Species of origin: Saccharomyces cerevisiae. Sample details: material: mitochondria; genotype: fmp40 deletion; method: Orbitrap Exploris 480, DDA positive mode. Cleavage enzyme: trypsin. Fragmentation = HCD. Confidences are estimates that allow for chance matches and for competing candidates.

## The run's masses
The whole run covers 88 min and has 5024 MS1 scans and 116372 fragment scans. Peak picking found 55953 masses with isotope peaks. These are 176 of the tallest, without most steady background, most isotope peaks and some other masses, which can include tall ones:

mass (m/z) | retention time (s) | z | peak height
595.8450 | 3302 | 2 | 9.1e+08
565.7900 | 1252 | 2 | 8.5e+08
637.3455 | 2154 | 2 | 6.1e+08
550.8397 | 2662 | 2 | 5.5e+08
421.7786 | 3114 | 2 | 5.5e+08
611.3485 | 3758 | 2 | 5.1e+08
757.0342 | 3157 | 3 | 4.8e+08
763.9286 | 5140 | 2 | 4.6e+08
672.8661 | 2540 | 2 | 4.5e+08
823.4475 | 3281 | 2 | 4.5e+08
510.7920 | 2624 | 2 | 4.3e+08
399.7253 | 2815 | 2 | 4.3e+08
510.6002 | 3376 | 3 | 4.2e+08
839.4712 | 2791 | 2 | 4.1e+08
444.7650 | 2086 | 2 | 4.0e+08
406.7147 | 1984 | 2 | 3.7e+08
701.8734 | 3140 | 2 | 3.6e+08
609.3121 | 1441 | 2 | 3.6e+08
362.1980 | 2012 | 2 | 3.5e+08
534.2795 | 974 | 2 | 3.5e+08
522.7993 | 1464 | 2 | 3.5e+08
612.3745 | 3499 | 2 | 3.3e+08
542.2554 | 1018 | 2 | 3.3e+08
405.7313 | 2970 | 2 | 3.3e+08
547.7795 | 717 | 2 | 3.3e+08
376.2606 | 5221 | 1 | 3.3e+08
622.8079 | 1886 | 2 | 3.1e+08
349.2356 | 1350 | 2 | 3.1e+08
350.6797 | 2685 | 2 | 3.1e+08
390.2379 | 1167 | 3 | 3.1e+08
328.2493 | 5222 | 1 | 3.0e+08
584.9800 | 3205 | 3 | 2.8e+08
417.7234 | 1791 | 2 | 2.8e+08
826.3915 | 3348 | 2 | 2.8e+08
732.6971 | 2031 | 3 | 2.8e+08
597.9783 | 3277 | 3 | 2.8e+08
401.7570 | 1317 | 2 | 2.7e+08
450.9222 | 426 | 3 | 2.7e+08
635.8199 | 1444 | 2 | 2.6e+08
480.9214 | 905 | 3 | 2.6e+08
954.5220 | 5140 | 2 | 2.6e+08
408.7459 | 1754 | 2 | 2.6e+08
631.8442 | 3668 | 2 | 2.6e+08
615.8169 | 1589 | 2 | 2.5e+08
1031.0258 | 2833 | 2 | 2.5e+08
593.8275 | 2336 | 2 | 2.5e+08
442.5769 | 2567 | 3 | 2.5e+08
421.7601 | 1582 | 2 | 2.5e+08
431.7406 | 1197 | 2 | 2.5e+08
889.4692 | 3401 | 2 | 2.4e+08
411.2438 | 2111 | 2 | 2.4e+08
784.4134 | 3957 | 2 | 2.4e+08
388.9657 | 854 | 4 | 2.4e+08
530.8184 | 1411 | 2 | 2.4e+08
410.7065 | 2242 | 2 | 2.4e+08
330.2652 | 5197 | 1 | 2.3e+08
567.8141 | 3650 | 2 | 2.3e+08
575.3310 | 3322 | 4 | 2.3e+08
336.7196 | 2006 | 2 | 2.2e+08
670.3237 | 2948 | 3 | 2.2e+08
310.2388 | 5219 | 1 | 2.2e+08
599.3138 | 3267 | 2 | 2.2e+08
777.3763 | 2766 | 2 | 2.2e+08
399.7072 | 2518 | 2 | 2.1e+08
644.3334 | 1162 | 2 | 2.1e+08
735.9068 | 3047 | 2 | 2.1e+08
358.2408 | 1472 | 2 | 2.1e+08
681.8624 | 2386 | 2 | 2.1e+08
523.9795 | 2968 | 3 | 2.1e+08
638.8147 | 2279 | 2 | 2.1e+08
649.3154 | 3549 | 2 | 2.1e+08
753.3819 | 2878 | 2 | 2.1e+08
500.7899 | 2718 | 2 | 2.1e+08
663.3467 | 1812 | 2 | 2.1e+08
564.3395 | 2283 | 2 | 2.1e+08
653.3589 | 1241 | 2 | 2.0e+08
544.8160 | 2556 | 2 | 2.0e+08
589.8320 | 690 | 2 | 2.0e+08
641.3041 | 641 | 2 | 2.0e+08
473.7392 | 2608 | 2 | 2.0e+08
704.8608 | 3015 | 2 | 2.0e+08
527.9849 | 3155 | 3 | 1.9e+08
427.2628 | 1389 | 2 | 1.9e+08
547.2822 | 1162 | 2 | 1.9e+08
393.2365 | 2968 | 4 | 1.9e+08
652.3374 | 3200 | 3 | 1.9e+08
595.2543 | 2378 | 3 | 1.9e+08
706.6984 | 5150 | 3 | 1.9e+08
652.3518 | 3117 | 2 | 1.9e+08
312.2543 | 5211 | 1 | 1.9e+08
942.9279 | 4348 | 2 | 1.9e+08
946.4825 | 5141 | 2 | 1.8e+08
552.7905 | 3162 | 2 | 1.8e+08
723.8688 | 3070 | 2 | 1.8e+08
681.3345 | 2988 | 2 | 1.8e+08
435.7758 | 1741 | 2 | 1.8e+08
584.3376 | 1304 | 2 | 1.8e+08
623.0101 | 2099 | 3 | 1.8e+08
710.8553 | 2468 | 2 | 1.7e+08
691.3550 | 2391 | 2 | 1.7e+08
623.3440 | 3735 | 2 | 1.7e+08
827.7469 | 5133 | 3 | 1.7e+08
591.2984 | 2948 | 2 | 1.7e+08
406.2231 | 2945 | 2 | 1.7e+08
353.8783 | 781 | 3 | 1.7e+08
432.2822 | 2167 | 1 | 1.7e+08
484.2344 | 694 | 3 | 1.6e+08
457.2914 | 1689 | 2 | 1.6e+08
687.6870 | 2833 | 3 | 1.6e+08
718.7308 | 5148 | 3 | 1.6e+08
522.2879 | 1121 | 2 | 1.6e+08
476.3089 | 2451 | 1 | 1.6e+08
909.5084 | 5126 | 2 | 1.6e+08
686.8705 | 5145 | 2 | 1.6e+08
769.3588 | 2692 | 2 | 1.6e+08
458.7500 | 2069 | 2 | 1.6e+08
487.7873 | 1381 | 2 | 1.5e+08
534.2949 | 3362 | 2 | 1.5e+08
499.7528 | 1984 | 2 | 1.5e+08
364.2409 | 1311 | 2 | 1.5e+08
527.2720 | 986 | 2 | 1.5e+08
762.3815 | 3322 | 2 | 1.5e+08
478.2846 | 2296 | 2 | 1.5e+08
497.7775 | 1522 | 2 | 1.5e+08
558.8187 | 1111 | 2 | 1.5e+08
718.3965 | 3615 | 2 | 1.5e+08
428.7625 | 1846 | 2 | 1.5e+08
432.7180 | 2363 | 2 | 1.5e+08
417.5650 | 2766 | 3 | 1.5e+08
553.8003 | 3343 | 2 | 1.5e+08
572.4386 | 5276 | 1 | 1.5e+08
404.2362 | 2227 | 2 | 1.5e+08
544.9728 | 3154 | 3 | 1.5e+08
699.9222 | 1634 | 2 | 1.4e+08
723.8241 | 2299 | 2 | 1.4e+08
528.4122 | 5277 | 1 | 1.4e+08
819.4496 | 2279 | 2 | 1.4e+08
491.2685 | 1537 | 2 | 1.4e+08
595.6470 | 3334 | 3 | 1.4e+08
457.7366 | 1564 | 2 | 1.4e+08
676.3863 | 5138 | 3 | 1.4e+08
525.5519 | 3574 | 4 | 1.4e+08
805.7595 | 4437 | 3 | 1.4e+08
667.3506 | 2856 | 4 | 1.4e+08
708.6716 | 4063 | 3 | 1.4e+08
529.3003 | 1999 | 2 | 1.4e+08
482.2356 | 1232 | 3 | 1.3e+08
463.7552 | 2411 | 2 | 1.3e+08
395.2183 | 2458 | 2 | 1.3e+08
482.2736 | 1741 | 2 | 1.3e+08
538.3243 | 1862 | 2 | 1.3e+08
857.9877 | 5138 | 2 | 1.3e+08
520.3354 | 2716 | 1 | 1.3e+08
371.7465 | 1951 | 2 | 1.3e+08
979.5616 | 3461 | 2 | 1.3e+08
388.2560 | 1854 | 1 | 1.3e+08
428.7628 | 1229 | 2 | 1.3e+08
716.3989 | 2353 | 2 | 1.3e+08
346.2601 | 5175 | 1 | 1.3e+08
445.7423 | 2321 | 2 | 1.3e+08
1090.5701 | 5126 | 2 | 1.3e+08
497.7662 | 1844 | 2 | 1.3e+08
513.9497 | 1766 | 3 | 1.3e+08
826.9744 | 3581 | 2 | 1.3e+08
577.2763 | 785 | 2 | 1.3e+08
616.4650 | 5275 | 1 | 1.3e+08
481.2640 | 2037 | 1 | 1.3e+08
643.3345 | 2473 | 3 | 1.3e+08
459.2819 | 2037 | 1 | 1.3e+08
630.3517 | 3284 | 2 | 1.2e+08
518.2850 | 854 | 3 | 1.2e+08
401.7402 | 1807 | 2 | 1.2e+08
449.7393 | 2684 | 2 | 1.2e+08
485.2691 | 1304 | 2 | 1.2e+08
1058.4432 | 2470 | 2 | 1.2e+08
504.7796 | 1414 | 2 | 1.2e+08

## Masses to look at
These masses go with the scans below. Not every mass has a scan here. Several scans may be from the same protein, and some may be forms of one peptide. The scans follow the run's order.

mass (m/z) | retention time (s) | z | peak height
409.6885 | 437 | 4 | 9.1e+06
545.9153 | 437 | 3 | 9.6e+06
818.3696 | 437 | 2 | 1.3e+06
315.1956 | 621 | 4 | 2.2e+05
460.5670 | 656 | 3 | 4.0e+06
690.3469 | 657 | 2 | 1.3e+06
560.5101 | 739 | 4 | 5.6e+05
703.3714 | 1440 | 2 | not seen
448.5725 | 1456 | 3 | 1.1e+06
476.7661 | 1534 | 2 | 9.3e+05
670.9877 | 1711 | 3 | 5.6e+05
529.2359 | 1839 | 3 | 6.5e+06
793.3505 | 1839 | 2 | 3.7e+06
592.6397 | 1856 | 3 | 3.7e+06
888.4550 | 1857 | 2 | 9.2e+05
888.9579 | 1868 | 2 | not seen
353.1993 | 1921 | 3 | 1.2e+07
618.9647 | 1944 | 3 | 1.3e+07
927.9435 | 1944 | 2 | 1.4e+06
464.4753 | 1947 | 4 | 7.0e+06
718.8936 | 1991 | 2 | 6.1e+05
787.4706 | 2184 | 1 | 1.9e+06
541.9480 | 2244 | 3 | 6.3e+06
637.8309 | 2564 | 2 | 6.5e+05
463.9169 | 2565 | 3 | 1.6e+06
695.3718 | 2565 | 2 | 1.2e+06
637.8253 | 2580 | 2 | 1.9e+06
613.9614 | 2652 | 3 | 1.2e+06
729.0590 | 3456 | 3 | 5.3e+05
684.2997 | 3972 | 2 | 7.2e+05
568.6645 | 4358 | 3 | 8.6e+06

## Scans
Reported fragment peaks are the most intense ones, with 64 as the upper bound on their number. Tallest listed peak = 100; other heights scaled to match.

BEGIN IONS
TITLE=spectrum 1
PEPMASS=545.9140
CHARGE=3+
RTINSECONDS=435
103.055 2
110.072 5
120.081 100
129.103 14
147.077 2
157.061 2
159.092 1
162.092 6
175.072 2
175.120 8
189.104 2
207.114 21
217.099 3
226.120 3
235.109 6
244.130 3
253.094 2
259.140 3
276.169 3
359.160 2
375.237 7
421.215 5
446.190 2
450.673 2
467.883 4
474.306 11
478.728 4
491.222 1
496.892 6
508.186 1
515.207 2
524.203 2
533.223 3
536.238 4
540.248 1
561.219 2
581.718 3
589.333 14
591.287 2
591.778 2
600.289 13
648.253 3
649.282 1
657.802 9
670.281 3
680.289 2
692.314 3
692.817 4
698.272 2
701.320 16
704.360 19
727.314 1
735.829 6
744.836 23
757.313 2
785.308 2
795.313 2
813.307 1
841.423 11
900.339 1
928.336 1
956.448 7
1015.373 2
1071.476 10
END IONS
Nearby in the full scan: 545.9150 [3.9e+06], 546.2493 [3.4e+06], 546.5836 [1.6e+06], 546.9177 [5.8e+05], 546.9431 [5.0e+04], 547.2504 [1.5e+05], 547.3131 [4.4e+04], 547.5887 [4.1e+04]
First choice: FSSDKDDHDDVVTR
Reliability: 99%
Other possibilities: none close
From: Succinate dehydrogenase assembly factor 2, mitochondrial (SDH5, Q08230)
What each peak is:
110.07 → imm H
120.08 → imm F
147.08 → int. SS-CO
157.06 → int. SS-H2O
175.07 → int. SS
175.12 → y1+
207.11 → a2+
217.10 → b2-H2O+
235.11 → b2+
244.13 → int. DK
253.09 → int. DH
259.14 → y2-NH3+
276.17 → y2+
359.16 → int. DKD
375.24 → y3+
421.22 → y7++
446.19 → int. SDKD
467.88 → y12+++
474.31 → y4+
478.73 → y8++
496.89 → y13+++
515.21 → b9-H2O++
524.20 → b9++
536.24 → y9++
581.72 → b10++
589.33 → y5+
591.29 → y10-H2O++
591.78 → y10-NH3++
600.29 → y10++
657.80 → y11++
680.29 → b6+
692.31 → y12-H2O++
692.82 → y12-H2O++ iso1
701.32 → y12++
704.36 → y6+
735.83 → y13-H2O++
744.84 → y13++
795.31 → b7+
841.42 → y7+
956.45 → y8+
1071.48 → y9+

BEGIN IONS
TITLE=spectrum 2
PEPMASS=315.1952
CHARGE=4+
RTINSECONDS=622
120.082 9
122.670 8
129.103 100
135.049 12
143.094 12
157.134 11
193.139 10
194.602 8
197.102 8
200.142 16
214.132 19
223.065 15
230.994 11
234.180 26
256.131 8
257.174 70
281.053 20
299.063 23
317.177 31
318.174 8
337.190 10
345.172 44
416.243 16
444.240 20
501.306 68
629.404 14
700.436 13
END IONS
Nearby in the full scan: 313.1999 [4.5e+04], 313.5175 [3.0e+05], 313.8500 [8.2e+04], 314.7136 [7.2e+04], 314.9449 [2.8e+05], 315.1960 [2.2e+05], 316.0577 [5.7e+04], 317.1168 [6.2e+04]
First choice: RGMVLAKPGTVK isolated at M+1
Reliability: 99%
Other possibilities: none close
From: Elongation factor Tu, mitochondrial (TUF1, P02992)
What each peak is:
129.10 → y1-H2O+
197.10 → b2-NH3+
214.13 → b2+
256.13 → int. PGT
317.18 → a3+
345.17 → b3+
416.24 → a4+
444.24 → b4+
501.31 → y5+
629.40 → y6+
700.44 → y7+

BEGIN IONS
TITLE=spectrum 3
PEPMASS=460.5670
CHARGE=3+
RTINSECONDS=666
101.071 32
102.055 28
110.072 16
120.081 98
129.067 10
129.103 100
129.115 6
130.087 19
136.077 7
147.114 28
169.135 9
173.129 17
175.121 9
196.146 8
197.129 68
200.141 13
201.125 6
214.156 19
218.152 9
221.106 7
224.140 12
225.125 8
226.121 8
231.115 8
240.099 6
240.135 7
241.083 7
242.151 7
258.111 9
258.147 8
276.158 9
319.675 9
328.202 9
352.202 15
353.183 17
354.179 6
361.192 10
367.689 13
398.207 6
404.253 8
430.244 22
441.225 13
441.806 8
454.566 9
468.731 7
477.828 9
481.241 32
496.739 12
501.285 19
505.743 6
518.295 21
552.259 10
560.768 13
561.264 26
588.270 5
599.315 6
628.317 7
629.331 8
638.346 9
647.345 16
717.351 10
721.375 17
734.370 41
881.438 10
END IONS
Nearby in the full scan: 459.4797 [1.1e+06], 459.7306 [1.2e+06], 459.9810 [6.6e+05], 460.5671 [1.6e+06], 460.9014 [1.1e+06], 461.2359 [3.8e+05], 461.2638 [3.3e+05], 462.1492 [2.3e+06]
First choice: QLQEFSENKEK
Reliability: 99%
Other possibilities: none close
From: Succinate dehydrogenase assembly factor 2, mitochondrial (SDH5, Q08230)
What each peak is:
101.07 → a1+
102.06 → imm E
120.08 → imm F
129.10 → y1-H2O+
130.09 → y1-NH3+
147.11 → y1+
214.16 → a2+
224.14 → b2-H2O+
225.13 → b2-NH3+
240.10 → int. QE-H2O
242.15 → b2+
258.11 → int. QE
258.15 → y2-H2O+
276.16 → y2+
352.20 → b3-H2O+
353.18 → b3-NH3+
367.69 → y6++
404.25 → y3+
441.23 → y7++
454.57 → parent-H2O+++
481.24 → b4-H2O+
496.74 → y8-H2O++
505.74 → y8++
518.30 → y4+
560.77 → y9-H2O++
561.26 → y9-NH3++
628.32 → b5-H2O+
629.33 → y5-H2O+
647.35 → y5+
717.35 → y6-NH3+
734.37 → y6+
881.44 → y7+

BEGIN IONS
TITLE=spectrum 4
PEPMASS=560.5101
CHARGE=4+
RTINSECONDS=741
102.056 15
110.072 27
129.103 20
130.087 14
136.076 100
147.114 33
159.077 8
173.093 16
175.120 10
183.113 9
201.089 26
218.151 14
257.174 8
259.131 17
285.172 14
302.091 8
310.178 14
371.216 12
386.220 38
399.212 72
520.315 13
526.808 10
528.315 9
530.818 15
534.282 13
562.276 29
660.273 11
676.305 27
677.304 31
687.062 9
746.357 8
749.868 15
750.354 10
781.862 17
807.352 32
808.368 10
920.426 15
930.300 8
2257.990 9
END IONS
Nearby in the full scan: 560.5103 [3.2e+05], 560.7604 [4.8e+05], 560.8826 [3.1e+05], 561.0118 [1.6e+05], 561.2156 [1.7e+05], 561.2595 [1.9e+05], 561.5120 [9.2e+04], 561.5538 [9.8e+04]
First choice: RGANYDAEEM[+15.9949]AHDDKPLYK
Reliability: 90%
Other possibilities: none close
From: High-affinity hexose transporter HXT6 (HXT6, P39003)
What each peak is:
102.06 → imm E
110.07 → imm H
129.10 → y1-H2O+
130.09 → y1-NH3+
136.08 → imm Y
147.11 → y1+
173.09 → int. AE-CO
201.09 → int. AE
257.17 → a3+
285.17 → b3+
310.18 → y2+
371.22 → a4+
399.21 → b4+
520.32 → y4+
534.28 → a5+
562.28 → b5+
660.27 → b6-NH3+
677.30 → b6+
749.87 → y13-CH4SO++
781.86 → y13++

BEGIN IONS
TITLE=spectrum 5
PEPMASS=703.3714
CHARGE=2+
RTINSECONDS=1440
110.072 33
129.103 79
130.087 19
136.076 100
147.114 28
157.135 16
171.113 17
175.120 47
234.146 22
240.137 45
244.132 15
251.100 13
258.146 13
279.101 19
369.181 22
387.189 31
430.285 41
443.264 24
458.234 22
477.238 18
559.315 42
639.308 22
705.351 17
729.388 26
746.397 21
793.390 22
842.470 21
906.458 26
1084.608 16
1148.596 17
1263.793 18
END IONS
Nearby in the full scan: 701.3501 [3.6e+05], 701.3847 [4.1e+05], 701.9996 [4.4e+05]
First choice: EKEILSM[+15.9949]PDLSK
Reliability: 99%
Other possibilities: none close
From: Succinate dehydrogenase assembly factor 2, mitochondrial (SDH5, Q08230)
What each peak is:
129.10 → y1-H2O+
130.09 → y1-NH3+
147.11 → y1+
234.15 → y2+
240.14 → b2-H2O+
258.15 → b2+
369.18 → b3-H2O+
387.19 → b3+
559.32 → y5+
729.39 → y7-CH4SO+
793.39 → y7+
842.47 → y8-CH4SO+
906.46 → y8+
1148.60 → y10+

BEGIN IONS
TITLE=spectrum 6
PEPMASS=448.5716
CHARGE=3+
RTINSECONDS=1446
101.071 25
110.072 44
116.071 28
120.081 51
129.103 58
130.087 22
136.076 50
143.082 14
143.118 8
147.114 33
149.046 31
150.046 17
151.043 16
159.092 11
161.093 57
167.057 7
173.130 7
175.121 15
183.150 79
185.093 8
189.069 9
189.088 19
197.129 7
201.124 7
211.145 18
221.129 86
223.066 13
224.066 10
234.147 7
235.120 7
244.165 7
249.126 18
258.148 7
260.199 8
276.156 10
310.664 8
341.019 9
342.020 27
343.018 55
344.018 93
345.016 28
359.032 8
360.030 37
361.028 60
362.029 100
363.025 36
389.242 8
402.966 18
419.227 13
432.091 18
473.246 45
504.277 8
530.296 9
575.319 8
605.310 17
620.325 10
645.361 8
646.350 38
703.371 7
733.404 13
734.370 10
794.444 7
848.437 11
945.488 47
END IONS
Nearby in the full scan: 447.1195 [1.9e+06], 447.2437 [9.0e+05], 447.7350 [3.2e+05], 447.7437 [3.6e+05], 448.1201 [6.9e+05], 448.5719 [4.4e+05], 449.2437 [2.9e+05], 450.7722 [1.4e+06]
First choice: TSPLPDKWANSK
Reliability: 99%
Other possibilities: none close
From: Succinate dehydrogenase assembly factor 2, mitochondrial (SDH5, Q08230)
What each peak is:
129.10 → y1-H2O+
130.09 → y1-NH3+
147.11 → y1+
159.09 → imm W
161.09 → a2+
189.09 → b2+
234.15 → y2+
258.15 → a3+
419.23 → y4+
473.25 → y8++
605.31 → y5+
733.40 → y6+
848.44 → y7+
945.49 → y8+

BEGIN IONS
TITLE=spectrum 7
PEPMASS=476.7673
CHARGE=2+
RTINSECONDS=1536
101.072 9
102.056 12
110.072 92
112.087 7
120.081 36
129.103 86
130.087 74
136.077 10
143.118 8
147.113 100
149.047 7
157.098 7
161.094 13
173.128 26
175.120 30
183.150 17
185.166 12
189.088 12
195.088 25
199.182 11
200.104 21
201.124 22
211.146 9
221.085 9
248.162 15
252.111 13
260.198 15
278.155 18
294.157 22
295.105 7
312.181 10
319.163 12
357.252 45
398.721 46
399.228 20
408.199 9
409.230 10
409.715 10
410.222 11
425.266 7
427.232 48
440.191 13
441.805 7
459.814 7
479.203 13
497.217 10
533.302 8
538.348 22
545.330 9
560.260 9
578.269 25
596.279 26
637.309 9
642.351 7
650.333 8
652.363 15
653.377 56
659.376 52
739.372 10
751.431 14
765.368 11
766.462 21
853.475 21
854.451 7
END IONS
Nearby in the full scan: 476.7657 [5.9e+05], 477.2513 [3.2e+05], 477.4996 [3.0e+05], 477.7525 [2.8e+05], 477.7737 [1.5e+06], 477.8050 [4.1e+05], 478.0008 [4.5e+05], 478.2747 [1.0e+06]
First choice: VGHNSTPLK
Reliability: 99%
Other possibilities: none close
From: Elongation factor Tu, mitochondrial (TUF1, P02992)
What each peak is:
110.07 → imm H
129.10 → a2+
130.09 → y1-NH3+
147.11 → y1+
157.10 → b2+
161.09 → int. ST-CO
183.15 → int. PL-CO
189.09 → int. ST
195.09 → int. GH
211.15 → int. PL
252.11 → int. HN
260.20 → y2+
294.16 → b3+
357.25 → y3+
398.72 → y7++
399.23 → int. STPL
408.20 → b4+
427.23 → y8++
440.19 → int. HNST
545.33 → y5+
578.27 → b6-H2O+
596.28 → b6+
642.35 → y6-NH3+
659.38 → y6+

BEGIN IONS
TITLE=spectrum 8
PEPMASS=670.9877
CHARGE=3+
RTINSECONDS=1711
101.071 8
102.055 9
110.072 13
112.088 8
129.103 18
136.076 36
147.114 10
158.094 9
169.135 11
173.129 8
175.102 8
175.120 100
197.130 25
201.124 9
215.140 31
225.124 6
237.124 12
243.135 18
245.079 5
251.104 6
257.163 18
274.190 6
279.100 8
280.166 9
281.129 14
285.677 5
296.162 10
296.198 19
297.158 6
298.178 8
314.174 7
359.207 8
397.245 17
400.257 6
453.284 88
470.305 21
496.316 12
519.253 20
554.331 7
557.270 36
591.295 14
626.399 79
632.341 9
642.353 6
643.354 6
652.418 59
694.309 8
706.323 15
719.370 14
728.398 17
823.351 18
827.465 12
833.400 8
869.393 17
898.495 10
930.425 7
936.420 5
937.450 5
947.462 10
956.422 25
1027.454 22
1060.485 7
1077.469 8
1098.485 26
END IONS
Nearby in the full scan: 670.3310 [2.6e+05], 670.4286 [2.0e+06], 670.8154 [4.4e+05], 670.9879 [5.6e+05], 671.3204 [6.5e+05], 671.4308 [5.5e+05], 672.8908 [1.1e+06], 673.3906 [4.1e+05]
First choice: KESSFDELQNNSISQER
Reliability: 99%
Other possibilities: none close
From: ATP-dependent DNA helicase PIF1 (PIF1, P07271)
What each peak is:
101.07 → imm Q
102.06 → imm E
112.09 → imm R-NH3
158.09 → y1-NH3+
175.12 → y1+
519.25 → y4+
632.34 → y5+
694.31 → b6+
719.37 → y6+
823.35 → b7+
833.40 → y7+
930.43 → y8-NH3+
936.42 → b8+
947.46 → y8+
Probable second peptide in the scan: ELAASYDTMPSR, 2+, precursor 670.82. Ions: b2+ 243.14, b3+ 314.17, y3+ 359.21, y5+ 591.30, y6+ 706.32, y8+ 956.42, y9+ 1027.45

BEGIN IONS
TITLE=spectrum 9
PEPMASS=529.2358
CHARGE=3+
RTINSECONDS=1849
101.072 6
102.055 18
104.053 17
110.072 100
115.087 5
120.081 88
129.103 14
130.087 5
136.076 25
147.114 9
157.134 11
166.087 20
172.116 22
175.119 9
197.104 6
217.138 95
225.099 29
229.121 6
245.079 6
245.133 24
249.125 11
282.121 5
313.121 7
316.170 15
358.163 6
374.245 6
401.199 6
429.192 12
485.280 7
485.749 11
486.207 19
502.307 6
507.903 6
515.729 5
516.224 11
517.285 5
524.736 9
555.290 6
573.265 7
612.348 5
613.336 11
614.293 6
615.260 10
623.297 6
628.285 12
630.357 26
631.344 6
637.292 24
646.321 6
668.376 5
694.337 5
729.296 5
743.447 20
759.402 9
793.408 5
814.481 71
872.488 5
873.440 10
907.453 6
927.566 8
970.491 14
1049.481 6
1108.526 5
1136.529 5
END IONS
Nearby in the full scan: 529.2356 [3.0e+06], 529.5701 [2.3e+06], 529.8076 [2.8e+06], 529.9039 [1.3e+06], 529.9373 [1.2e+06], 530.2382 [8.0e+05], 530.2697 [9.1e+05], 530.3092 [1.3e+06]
First choice: HSGFGENYRPQM[+15.9949]F
Reliability: 99%
Other possibilities: none close
From: Elongation factor Tu, mitochondrial (TUF1, P02992)
What each peak is:
101.07 → imm Q
102.06 → imm E
104.05 → imm M
110.07 → imm H
120.08 → imm F
136.08 → imm Y
166.09 → y1+
197.10 → a2+
225.10 → b2+
249.13 → y2-CH4SO+
282.12 → b3+
313.12 → y2+
429.19 → b4+
486.21 → b5+
507.90 → parent-CH4SO+++
515.73 → b9-H2O++
516.22 → b9-NH3++
524.74 → b9++
573.27 → b10++
615.26 → b6+
628.29 → b11-H2O++
637.29 → b11++
694.34 → y5+
729.30 → b7+
793.41 → y6-CH4SO+

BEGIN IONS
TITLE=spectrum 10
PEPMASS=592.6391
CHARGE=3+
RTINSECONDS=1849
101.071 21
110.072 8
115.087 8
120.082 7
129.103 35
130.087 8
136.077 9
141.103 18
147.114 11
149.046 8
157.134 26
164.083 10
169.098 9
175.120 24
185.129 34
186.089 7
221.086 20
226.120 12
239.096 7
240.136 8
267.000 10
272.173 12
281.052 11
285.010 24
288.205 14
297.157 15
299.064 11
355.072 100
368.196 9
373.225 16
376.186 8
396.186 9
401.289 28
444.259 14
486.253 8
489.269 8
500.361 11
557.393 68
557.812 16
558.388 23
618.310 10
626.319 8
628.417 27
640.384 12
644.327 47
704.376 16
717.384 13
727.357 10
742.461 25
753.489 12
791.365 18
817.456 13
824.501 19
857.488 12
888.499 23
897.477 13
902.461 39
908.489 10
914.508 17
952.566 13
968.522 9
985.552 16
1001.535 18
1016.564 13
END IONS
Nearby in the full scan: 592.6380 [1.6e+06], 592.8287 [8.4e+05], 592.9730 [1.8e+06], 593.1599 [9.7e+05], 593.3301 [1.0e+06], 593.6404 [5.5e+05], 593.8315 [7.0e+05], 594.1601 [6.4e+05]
First choice: KELDSAM[+15.9949]AGDNAGVLLR
Reliability: 99%
Other possibilities: none close
From: Elongation factor Tu, mitochondrial (TUF1, P02992)
What each peak is:
175.12 → y1+
240.14 → b2-H2O+
288.21 → y2+
396.19 → b7++
401.29 → y3+
486.25 → b4+
500.36 → y4+
626.32 → b6-H2O+
628.42 → y6+
644.33 → b6+
742.46 → y7+
791.37 → b7+
857.49 → y8+
897.48 → y9-NH3+
914.51 → y9+
968.52 → y10-NH3+
985.55 → y10+
Probable second peptide in the scan: ALVGQVEINDK, 2+, precursor 593.33. Ions: y1+ 147.11, b2+ 185.13, y3+ 376.19, y4+ 489.27, y5+ 618.31, y6+ 717.38, y8+ 902.46, y9+ 1001.54

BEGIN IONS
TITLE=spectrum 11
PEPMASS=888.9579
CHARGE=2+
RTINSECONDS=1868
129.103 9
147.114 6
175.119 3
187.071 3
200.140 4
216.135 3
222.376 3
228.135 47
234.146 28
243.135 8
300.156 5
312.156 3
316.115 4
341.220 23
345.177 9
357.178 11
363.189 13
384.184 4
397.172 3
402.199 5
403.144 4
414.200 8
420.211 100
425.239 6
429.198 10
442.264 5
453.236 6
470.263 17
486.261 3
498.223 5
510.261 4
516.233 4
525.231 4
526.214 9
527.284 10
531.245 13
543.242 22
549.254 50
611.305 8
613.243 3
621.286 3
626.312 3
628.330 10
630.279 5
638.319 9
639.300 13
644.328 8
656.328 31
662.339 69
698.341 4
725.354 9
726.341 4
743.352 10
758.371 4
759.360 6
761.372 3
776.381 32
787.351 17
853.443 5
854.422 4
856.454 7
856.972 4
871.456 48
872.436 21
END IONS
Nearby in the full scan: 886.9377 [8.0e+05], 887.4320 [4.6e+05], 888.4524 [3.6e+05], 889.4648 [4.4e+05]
First choice: KELDSAM[+15.9949]AGDNAGVLLR isolated at M+1
Reliability: 35%
Other possibilities: none close
From: Elongation factor Tu, mitochondrial (TUF1, P02992), if the peptide is right
What each peak is:
175.12 → y1+
486.26 → b4+
626.31 → b6-H2O+
644.33 → b6+
856.45 → parent-CH4SO++

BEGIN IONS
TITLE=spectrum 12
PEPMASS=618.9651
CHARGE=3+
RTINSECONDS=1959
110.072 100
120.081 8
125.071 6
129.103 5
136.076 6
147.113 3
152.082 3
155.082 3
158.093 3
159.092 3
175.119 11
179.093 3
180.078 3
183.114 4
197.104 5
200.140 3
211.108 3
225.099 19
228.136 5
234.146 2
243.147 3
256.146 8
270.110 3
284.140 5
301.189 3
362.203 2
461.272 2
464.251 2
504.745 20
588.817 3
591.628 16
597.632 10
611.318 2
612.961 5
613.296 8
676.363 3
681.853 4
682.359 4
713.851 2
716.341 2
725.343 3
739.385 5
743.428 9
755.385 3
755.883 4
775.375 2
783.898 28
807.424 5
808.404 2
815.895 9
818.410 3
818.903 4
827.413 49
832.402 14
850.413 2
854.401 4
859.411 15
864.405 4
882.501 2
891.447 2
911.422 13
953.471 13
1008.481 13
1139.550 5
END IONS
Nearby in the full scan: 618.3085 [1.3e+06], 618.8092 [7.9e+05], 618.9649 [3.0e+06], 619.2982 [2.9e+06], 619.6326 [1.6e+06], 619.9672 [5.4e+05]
First choice: HSGFGENYRPQM[+15.9949]FIR
Reliability: 90%
Other possibilities: none close
From: Elongation factor Tu, mitochondrial (TUF1, P02992)
What each peak is:
110.07 → imm H
120.08 → imm F
136.08 → imm Y
158.09 → y1-NH3+
175.12 → y1+
197.10 → a2+
225.10 → b2+
597.63 → parent-CH4SO+++
612.96 → parent-H2O+++
613.30 → parent-H2O+++ iso1
681.85 → y11-CH4SO++
713.85 → y11++
783.90 → y13-CH4SO++
807.42 → y6+
815.90 → y13++
827.41 → y14-CH4SO++
850.41 → y14-H2O++
859.41 → y14++
Probable second peptide in the scan: LNPGDGAFYGPK, 2+, precursor 618.31. Ions: y1+ 147.11, b2+ 228.14, y3+ 301.19, y4+ 464.25, y5+ 611.32, y6+ 682.36, y7+ 739.39, y8+ 854.40, y10+ 1008.48

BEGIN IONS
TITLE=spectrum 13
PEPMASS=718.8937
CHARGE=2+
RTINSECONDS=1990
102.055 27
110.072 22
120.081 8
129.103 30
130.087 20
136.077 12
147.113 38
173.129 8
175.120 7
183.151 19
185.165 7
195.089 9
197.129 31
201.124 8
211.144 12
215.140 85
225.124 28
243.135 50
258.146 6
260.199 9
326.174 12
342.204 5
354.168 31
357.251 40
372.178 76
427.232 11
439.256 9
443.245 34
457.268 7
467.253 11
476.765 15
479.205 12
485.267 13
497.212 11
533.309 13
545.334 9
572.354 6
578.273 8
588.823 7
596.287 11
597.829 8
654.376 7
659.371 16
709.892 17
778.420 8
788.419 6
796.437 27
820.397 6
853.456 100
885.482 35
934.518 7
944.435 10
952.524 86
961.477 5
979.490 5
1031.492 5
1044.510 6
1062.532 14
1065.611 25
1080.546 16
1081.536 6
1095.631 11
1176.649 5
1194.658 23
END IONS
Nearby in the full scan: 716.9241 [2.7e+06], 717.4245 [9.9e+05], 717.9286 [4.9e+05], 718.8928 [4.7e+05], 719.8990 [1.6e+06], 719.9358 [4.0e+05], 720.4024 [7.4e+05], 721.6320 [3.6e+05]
Compared with scan 7, the neutral mass is about 484.25 Da heavier. Recurring here: scan 7's y1+, y2+, y3+, y5+, y6+ and y8++. Shifted by that mass: that scan's b3+ to 778.42 (b7+ here), b6+ to 1080.55 (b10+ here).
First choice: ELEIVGHNSTPLK
Reliability: 99%
Other possibilities: none close
From: Elongation factor Tu, mitochondrial (TUF1, P02992)
What each peak is:
102.06 → a1+
110.07 → imm H
129.10 → y1-H2O+
130.09 → y1-NH3+
147.11 → y1+
183.15 → int. PL-CO
195.09 → int. GH
211.14 → int. PL
215.14 → a2+
225.12 → b2-H2O+
243.14 → b2+
260.20 → y2+
342.20 → int. EIV
354.17 → b3-H2O+
357.25 → y3+
372.18 → b3+
427.23 → y8++
457.27 → a4+
467.25 → b4-H2O+
476.77 → y9++
485.27 → b4+
533.31 → y10++
545.33 → y5+
588.82 → y11-H2O++
597.83 → y11++
654.38 → y12++
659.37 → y6+
709.89 → parent-H2O++
778.42 → b7+
796.44 → y7+
853.46 → y8+
934.52 → y9-H2O+
952.52 → y9+
961.48 → b9-H2O+
979.49 → b9+
1062.53 → b10-H2O+
1065.61 → y10+
1080.55 → b10+
1176.65 → y11-H2O+
1194.66 → y11+

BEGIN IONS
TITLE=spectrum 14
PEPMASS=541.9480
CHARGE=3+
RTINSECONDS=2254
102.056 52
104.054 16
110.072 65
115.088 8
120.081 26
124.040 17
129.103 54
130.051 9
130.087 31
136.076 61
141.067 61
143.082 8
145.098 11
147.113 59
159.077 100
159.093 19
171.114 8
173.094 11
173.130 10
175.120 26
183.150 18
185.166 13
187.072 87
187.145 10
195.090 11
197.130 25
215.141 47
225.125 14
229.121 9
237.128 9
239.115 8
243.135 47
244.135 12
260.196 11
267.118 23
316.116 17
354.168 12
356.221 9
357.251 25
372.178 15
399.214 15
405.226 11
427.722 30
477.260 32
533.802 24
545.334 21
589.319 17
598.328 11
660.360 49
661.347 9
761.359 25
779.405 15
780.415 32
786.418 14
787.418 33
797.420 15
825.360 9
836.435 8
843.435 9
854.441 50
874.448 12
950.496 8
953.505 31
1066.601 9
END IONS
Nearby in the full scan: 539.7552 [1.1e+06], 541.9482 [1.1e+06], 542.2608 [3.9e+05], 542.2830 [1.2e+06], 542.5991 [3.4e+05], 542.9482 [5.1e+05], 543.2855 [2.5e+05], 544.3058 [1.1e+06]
Compared with scan 13, this peptide measures about 187.05 Da heavier. Shared peaks include scan 13's y1+, y2+, y3+ and y5+.
First choice: GEELEIVGHN[+0.9840]STPLK
Reliability: 99%
Other possibilities: none close
From: Elongation factor Tu, mitochondrial (TUF1, P02992)
What each peak is:
102.06 → imm E
110.07 → imm H
129.10 → y1-H2O+
130.09 → y1-NH3+
147.11 → y1+
159.08 → a2+
187.07 → b2+
195.09 → int. GH
215.14 → int. EL-CO
225.13 → int. EL-H2O
243.14 → int. EL
260.20 → y2+
316.12 → b3+
354.17 → int. EEL-H2O
356.22 → int. LEI
357.25 → y3+
372.18 → int. EEL
399.21 → y7++
427.72 → y8++
477.26 → y9++
533.80 → y10++
545.33 → y5+
589.32 → y11-H2O++
598.33 → y11++
660.36 → y6+
779.41 → y7-H2O+
797.42 → y7+
836.44 → y8-H2O+
854.44 → y8+
953.51 → y9+
1066.60 → y10+

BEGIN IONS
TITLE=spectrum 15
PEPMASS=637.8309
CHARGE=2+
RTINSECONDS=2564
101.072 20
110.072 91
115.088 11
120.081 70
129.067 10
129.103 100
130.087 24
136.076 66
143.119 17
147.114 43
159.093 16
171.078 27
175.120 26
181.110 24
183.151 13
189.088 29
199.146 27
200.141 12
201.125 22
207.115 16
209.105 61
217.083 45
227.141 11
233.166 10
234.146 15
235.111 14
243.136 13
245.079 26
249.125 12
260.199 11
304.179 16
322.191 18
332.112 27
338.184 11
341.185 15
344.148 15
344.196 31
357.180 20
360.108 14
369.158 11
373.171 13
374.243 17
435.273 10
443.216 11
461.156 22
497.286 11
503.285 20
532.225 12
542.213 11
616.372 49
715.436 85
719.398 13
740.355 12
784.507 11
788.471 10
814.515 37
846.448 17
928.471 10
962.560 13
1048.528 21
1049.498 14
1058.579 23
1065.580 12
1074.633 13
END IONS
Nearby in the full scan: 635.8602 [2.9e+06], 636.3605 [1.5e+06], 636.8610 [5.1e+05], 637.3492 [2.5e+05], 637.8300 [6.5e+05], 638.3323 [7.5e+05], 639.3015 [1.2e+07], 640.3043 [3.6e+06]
First choice: TDDEVVLENIK
Reliability: 99%
Other possibilities: none close
From: ATP-dependent DNA helicase PIF1 (PIF1, P07271)
What each peak is:
129.10 → y1-H2O+
130.09 → y1-NH3+
147.11 → y1+
189.09 → a2+
217.08 → b2+
260.20 → y2+
332.11 → b3+
344.15 → int. DEV
357.18 → int. LEN
360.11 → int. DDE
374.24 → y3+
443.22 → int. DEVV
461.16 → b4+
503.29 → y4+
542.21 → b5-H2O+
616.37 → y5+
715.44 → y6+
814.52 → y7+
1058.58 → y9+

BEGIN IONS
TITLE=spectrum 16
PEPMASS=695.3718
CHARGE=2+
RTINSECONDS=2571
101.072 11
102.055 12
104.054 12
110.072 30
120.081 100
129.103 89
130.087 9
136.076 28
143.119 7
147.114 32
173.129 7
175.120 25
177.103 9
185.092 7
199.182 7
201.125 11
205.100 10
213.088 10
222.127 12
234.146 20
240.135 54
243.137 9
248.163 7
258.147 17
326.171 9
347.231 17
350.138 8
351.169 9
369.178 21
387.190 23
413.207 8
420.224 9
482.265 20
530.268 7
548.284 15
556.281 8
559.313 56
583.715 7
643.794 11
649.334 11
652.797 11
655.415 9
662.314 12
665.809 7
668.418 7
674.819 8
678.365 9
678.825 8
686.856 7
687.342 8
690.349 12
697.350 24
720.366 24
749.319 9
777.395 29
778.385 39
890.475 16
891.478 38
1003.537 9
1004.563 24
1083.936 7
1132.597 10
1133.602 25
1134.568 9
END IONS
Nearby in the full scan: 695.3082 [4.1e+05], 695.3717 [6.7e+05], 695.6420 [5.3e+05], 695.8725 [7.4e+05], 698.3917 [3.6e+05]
Against scan 5, the neutral mass is about 16.00 Da lighter. Shared peaks include that scan's b2+, b3+, y1+, y2+ and y5+. Shifted by that mass: scan 5's y7+ to 777.40, y8+ to 890.48, y10+ to 1132.60.
First choice: EKEILSMPDLSK
Reliability: 99%
Other possibilities: none close
From: Succinate dehydrogenase assembly factor 2, mitochondrial (SDH5, Q08230)
What each peak is:
102.06 → a1+
104.05 → imm M
129.10 → y1-H2O+
130.09 → y1-NH3+
147.11 → y1+
234.15 → y2+
240.14 → b2-H2O+
258.15 → b2+
326.17 → int. PDL
347.23 → y3+
369.18 → b3-H2O+
387.19 → b3+
413.21 → int. PDLS
482.27 → b4-H2O+
559.31 → y5+
686.86 → parent-NH3++
690.35 → y6+
777.40 → y7+
890.48 → y8+
1132.60 → y10+

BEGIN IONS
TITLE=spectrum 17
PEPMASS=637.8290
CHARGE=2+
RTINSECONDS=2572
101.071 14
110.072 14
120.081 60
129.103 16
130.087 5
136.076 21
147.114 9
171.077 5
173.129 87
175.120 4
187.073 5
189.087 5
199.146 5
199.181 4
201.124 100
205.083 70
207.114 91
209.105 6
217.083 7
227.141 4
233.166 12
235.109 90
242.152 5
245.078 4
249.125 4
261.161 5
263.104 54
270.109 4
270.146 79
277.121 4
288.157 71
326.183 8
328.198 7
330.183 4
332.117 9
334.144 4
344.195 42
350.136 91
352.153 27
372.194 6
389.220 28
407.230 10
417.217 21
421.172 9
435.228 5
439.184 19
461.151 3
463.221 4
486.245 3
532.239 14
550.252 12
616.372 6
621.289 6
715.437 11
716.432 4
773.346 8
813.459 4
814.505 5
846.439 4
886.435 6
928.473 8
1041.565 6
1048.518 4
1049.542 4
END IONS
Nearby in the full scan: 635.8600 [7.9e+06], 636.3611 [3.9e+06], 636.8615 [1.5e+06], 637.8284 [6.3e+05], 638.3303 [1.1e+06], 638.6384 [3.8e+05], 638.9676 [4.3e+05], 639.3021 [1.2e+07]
The same precursor as scan 15 and at about the same time. Shared peaks include that scan's b2+, b4+, y1+, y5+, y6+ and y7+.
First choice: TDDEVVLENIK
Reliability: 90%
Other possibilities: none close
From: ATP-dependent DNA helicase PIF1 (PIF1, P07271)
What each peak is:
129.10 → y1-H2O+
130.09 → y1-NH3+
147.11 → y1+
189.09 → a2+
217.08 → b2+
461.15 → b4+
616.37 → y5+
715.44 → y6+
814.51 → y7+

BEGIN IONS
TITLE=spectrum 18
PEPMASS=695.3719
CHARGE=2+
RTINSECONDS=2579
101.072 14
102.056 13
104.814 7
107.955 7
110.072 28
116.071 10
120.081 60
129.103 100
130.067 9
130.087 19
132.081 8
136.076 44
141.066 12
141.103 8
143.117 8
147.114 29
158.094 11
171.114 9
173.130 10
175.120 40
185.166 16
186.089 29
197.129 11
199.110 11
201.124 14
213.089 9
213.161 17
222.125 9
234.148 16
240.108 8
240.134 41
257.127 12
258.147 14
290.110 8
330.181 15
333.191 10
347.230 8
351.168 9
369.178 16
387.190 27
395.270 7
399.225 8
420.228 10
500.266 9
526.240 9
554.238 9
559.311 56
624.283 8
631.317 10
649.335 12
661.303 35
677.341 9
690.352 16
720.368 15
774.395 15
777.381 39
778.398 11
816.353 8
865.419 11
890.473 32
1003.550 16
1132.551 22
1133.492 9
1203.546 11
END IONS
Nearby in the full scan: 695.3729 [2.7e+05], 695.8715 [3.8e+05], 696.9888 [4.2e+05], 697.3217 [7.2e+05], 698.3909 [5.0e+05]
Same precursor as scan 16 and at about the same time. Recurring here: scan 16's b3+, y1+, y2+, y3+, y5+, y6+, y7+ and y8+.
First choice: EKEILSMPDLSK
Reliability: 99%
Other possibilities: none close
From: Succinate dehydrogenase assembly factor 2, mitochondrial (SDH5, Q08230)
What each peak is:
102.06 → a1+
129.10 → y1-H2O+
130.09 → y1-NH3+
147.11 → y1+
234.15 → y2+
240.13 → b2-H2O+
258.15 → b2+
347.23 → y3+
369.18 → b3-H2O+
387.19 → b3+
500.27 → b4+
559.31 → y5+
690.35 → y6+
777.38 → y7+
890.47 → y8+
1003.55 → y9+

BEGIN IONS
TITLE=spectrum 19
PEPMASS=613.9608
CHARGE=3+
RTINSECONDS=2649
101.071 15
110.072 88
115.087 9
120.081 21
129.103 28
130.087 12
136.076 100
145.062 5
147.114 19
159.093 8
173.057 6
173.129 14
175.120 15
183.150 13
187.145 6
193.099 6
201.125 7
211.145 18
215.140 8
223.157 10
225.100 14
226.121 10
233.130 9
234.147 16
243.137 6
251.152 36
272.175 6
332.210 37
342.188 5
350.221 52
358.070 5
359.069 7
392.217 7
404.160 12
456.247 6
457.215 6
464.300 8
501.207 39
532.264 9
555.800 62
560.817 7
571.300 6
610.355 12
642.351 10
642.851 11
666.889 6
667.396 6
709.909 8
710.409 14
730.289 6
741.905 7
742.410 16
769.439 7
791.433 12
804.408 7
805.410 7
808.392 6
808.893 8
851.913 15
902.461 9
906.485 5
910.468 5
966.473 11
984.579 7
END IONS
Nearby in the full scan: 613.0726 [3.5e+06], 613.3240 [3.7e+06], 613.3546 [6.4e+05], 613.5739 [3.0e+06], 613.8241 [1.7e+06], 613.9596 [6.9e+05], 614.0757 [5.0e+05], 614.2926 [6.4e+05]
Against scan 12, the neutral mass is about 15.01 Da lighter. Recurring here: that scan's b2+ and y1+. Shifted by that mass, divided by the ion's charge: that scan's y13++ to 808.39, y14++ to 851.91.
First choice: HSGFGEN[+0.9840]YRPQMFIR
Reliability: 55%
Other possibilities: none close
From: Elongation factor Tu, mitochondrial (TUF1, P02992), if the peptide is right
What each peak is:
101.07 → imm Q
110.07 → imm H
120.08 → imm F
136.08 → imm Y
175.12 → y1+
225.10 → b2+
555.80 → y8++
730.29 → b7+
791.43 → y6+
808.39 → y13++
808.89 → y13++ iso1
851.91 → y14++

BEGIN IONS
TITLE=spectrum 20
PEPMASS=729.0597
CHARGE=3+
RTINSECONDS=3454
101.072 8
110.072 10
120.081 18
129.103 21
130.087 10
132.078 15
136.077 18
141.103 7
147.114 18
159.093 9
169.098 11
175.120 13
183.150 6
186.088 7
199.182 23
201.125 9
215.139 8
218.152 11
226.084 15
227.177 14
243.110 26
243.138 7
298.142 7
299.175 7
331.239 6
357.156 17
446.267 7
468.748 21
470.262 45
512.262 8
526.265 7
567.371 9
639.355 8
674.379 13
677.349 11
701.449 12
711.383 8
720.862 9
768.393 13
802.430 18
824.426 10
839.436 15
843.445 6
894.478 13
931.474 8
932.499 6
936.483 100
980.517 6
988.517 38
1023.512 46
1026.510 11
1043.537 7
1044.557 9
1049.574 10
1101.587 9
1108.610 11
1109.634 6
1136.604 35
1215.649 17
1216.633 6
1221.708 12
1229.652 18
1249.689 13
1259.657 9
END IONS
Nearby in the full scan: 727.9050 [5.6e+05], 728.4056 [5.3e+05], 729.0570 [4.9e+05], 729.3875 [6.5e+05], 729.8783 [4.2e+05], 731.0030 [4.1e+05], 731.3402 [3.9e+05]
First choice: LSRPLPDDEIIPAELYSTR
Reliability: 99%
Other possibilities: none close
From: ATP-dependent DNA helicase PIF1 (PIF1, P07271)
What each peak is:
136.08 → imm Y
175.12 → y1+
201.13 → b2+
298.14 → int. PAE
468.75 → y8++
512.26 → b9++
526.27 → y4+
567.37 → b5+
639.36 → y5+
768.39 → y6+
839.44 → y7+
894.48 → b8+
936.48 → y8+
1023.51 → b9+
1049.57 → y9+
1108.61 → a10+
1136.60 → b10+
1249.69 → b11+
Probable second peptide in the scan: NQNLWQEVDLAK, 2+, precursor 729.38. Ions: y1+ 147.11, y2+ 218.15, b2+ 243.11, y3+ 331.24, b3+ 357.16, y4+ 446.27, y6+ 674.38, y8+ 988.52, y10+ 1215.65

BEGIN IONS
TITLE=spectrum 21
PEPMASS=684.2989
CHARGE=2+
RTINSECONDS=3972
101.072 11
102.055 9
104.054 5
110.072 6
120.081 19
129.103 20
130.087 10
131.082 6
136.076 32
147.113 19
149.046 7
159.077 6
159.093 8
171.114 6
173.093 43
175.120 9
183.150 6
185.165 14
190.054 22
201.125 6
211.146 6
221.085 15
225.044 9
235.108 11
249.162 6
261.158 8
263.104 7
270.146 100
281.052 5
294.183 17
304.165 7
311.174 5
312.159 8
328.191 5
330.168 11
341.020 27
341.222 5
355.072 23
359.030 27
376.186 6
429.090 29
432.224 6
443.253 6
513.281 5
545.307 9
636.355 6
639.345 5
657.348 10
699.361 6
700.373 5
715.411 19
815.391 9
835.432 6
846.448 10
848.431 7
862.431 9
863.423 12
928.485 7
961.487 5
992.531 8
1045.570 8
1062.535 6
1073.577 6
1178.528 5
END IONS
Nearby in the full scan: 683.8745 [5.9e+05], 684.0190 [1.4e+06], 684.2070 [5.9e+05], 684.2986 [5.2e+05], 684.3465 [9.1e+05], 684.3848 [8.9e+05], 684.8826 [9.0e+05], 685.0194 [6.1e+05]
First choice: [+42.0106]-M[+15.9949]NSEYDYLFK
Reliability: 90%
Other possibilities: none close
From: GTP-binding protein YPT1 (YPT1, P01123)
What each peak is:
102.06 → imm E
104.05 → imm M
120.08 → imm F
129.10 → y1-H2O+
130.09 → y1-NH3+
136.08 → imm Y
147.11 → y1+
190.05 → b1+
294.18 → y2+
848.43 → y6+

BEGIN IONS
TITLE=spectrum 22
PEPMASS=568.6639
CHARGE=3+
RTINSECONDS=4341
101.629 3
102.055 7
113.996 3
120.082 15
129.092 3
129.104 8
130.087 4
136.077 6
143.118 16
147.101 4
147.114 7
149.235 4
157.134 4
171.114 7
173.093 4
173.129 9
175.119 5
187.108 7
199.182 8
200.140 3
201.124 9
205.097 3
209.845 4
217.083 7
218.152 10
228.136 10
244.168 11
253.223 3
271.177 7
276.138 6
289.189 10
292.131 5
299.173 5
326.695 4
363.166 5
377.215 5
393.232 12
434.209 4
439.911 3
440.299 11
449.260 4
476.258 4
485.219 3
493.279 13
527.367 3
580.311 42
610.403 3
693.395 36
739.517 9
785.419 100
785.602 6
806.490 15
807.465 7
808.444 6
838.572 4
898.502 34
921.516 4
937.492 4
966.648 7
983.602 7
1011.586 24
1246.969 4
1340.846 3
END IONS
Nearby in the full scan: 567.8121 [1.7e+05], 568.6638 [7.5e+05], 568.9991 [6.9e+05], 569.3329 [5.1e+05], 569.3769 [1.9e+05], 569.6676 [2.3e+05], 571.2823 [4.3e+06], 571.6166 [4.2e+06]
First choice: RGILETDLLLSGFAAK
Reliability: 99%
Other possibilities: none close
From: Succinate dehydrogenase assembly factor 2, mitochondrial (SDH5, Q08230)
What each peak is:
102.06 → imm E
120.08 → imm F
129.10 → y1-H2O+
130.09 → y1-NH3+
143.12 → int. GI-CO
147.11 → y1+
171.11 → int. GI
200.14 → y2-H2O+
201.12 → y2-NH3+
205.10 → int. GF
217.08 → int. TD
218.15 → y2+
271.18 → y3-H2O+
289.19 → y3+
292.13 → int. SGF
326.70 → b6-H2O++
363.17 → int. SGFA
440.30 → b4+
493.28 → y5+
580.31 → y6+
693.40 → y7+
785.42 → b7+
898.50 → b8+
1011.59 → b9+

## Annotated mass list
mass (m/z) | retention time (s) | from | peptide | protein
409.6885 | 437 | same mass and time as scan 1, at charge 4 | FSSDKDDHDDVVTR | SDH5
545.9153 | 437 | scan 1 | FSSDKDDHDDVVTR | SDH5
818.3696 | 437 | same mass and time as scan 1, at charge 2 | FSSDKDDHDDVVTR | SDH5
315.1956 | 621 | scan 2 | RGMVLAKPGTVK isolated at M+1 | TUF1
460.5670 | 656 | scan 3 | QLQEFSENKEK | SDH5
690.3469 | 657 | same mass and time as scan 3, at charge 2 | QLQEFSENKEK | SDH5
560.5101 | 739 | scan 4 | RGANYDAEEM[+15.9949]AHDDKPLYK | HXT6
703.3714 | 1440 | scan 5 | EKEILSM[+15.9949]PDLSK | SDH5
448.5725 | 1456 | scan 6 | TSPLPDKWANSK | SDH5
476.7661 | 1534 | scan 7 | VGHNSTPLK | TUF1
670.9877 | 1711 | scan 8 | KESSFDELQNNSISQER | PIF1
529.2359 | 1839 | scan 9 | HSGFGENYRPQM[+15.9949]F | TUF1
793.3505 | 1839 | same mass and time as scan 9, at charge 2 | HSGFGENYRPQM[+15.9949]F | TUF1
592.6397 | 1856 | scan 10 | KELDSAM[+15.9949]AGDNAGVLLR | TUF1
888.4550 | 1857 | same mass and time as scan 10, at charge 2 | KELDSAM[+15.9949]AGDNAGVLLR | TUF1
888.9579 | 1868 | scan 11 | KELDSAM[+15.9949]AGDNAGVLLR isolated at M+1 (only a guess) | TUF1, if the peptide is right
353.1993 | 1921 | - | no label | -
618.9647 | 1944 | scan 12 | HSGFGENYRPQM[+15.9949]FIR | TUF1
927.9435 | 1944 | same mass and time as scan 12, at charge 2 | HSGFGENYRPQM[+15.9949]FIR | TUF1
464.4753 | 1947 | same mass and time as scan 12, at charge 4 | HSGFGENYRPQM[+15.9949]FIR | TUF1
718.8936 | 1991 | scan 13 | ELEIVGHNSTPLK | TUF1
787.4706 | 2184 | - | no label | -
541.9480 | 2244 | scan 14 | GEELEIVGHN[+0.9840]STPLK | TUF1
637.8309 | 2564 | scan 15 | TDDEVVLENIK | PIF1
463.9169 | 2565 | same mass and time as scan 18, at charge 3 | EKEILSMPDLSK | SDH5
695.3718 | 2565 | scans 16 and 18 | EKEILSMPDLSK | SDH5
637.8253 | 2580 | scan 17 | TDDEVVLENIK | PIF1
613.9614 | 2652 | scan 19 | HSGFGEN[+0.9840]YRPQMFIR (uncertain) | TUF1, if the peptide is right
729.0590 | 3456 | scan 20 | LSRPLPDDEIIPAELYSTR | PIF1
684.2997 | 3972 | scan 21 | [+42.0106]-M[+15.9949]NSEYDYLFK | YPT1
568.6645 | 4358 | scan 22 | RGILETDLLLSGFAAK | SDH5

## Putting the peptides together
- Scans 1, 3, 5, 6, 16, 18 and 22: 5 peptides of Succinate dehydrogenase assembly factor 2, mitochondrial (SDH5, Q08230). These scans cover residues 36-49, 76-91, 125-136 and 140-160 of its 162 residues.
- Scans 2, 7, 9, 10, 12, 13 and 14: 7 peptides of Elongation factor Tu, mitochondrial (TUF1, P02992). These scans cover residues 278-292, 303-319, 328-339 and 359-373 of its 437 residues. Scans 11 and 19 may belong here too.
- Scans 8, 15, 17 and 20: 3 peptides of ATP-dependent DNA helicase PIF1 (PIF1, P07271). These scans cover residues 167-183, 447-465 and 627-637 of its 859 residues.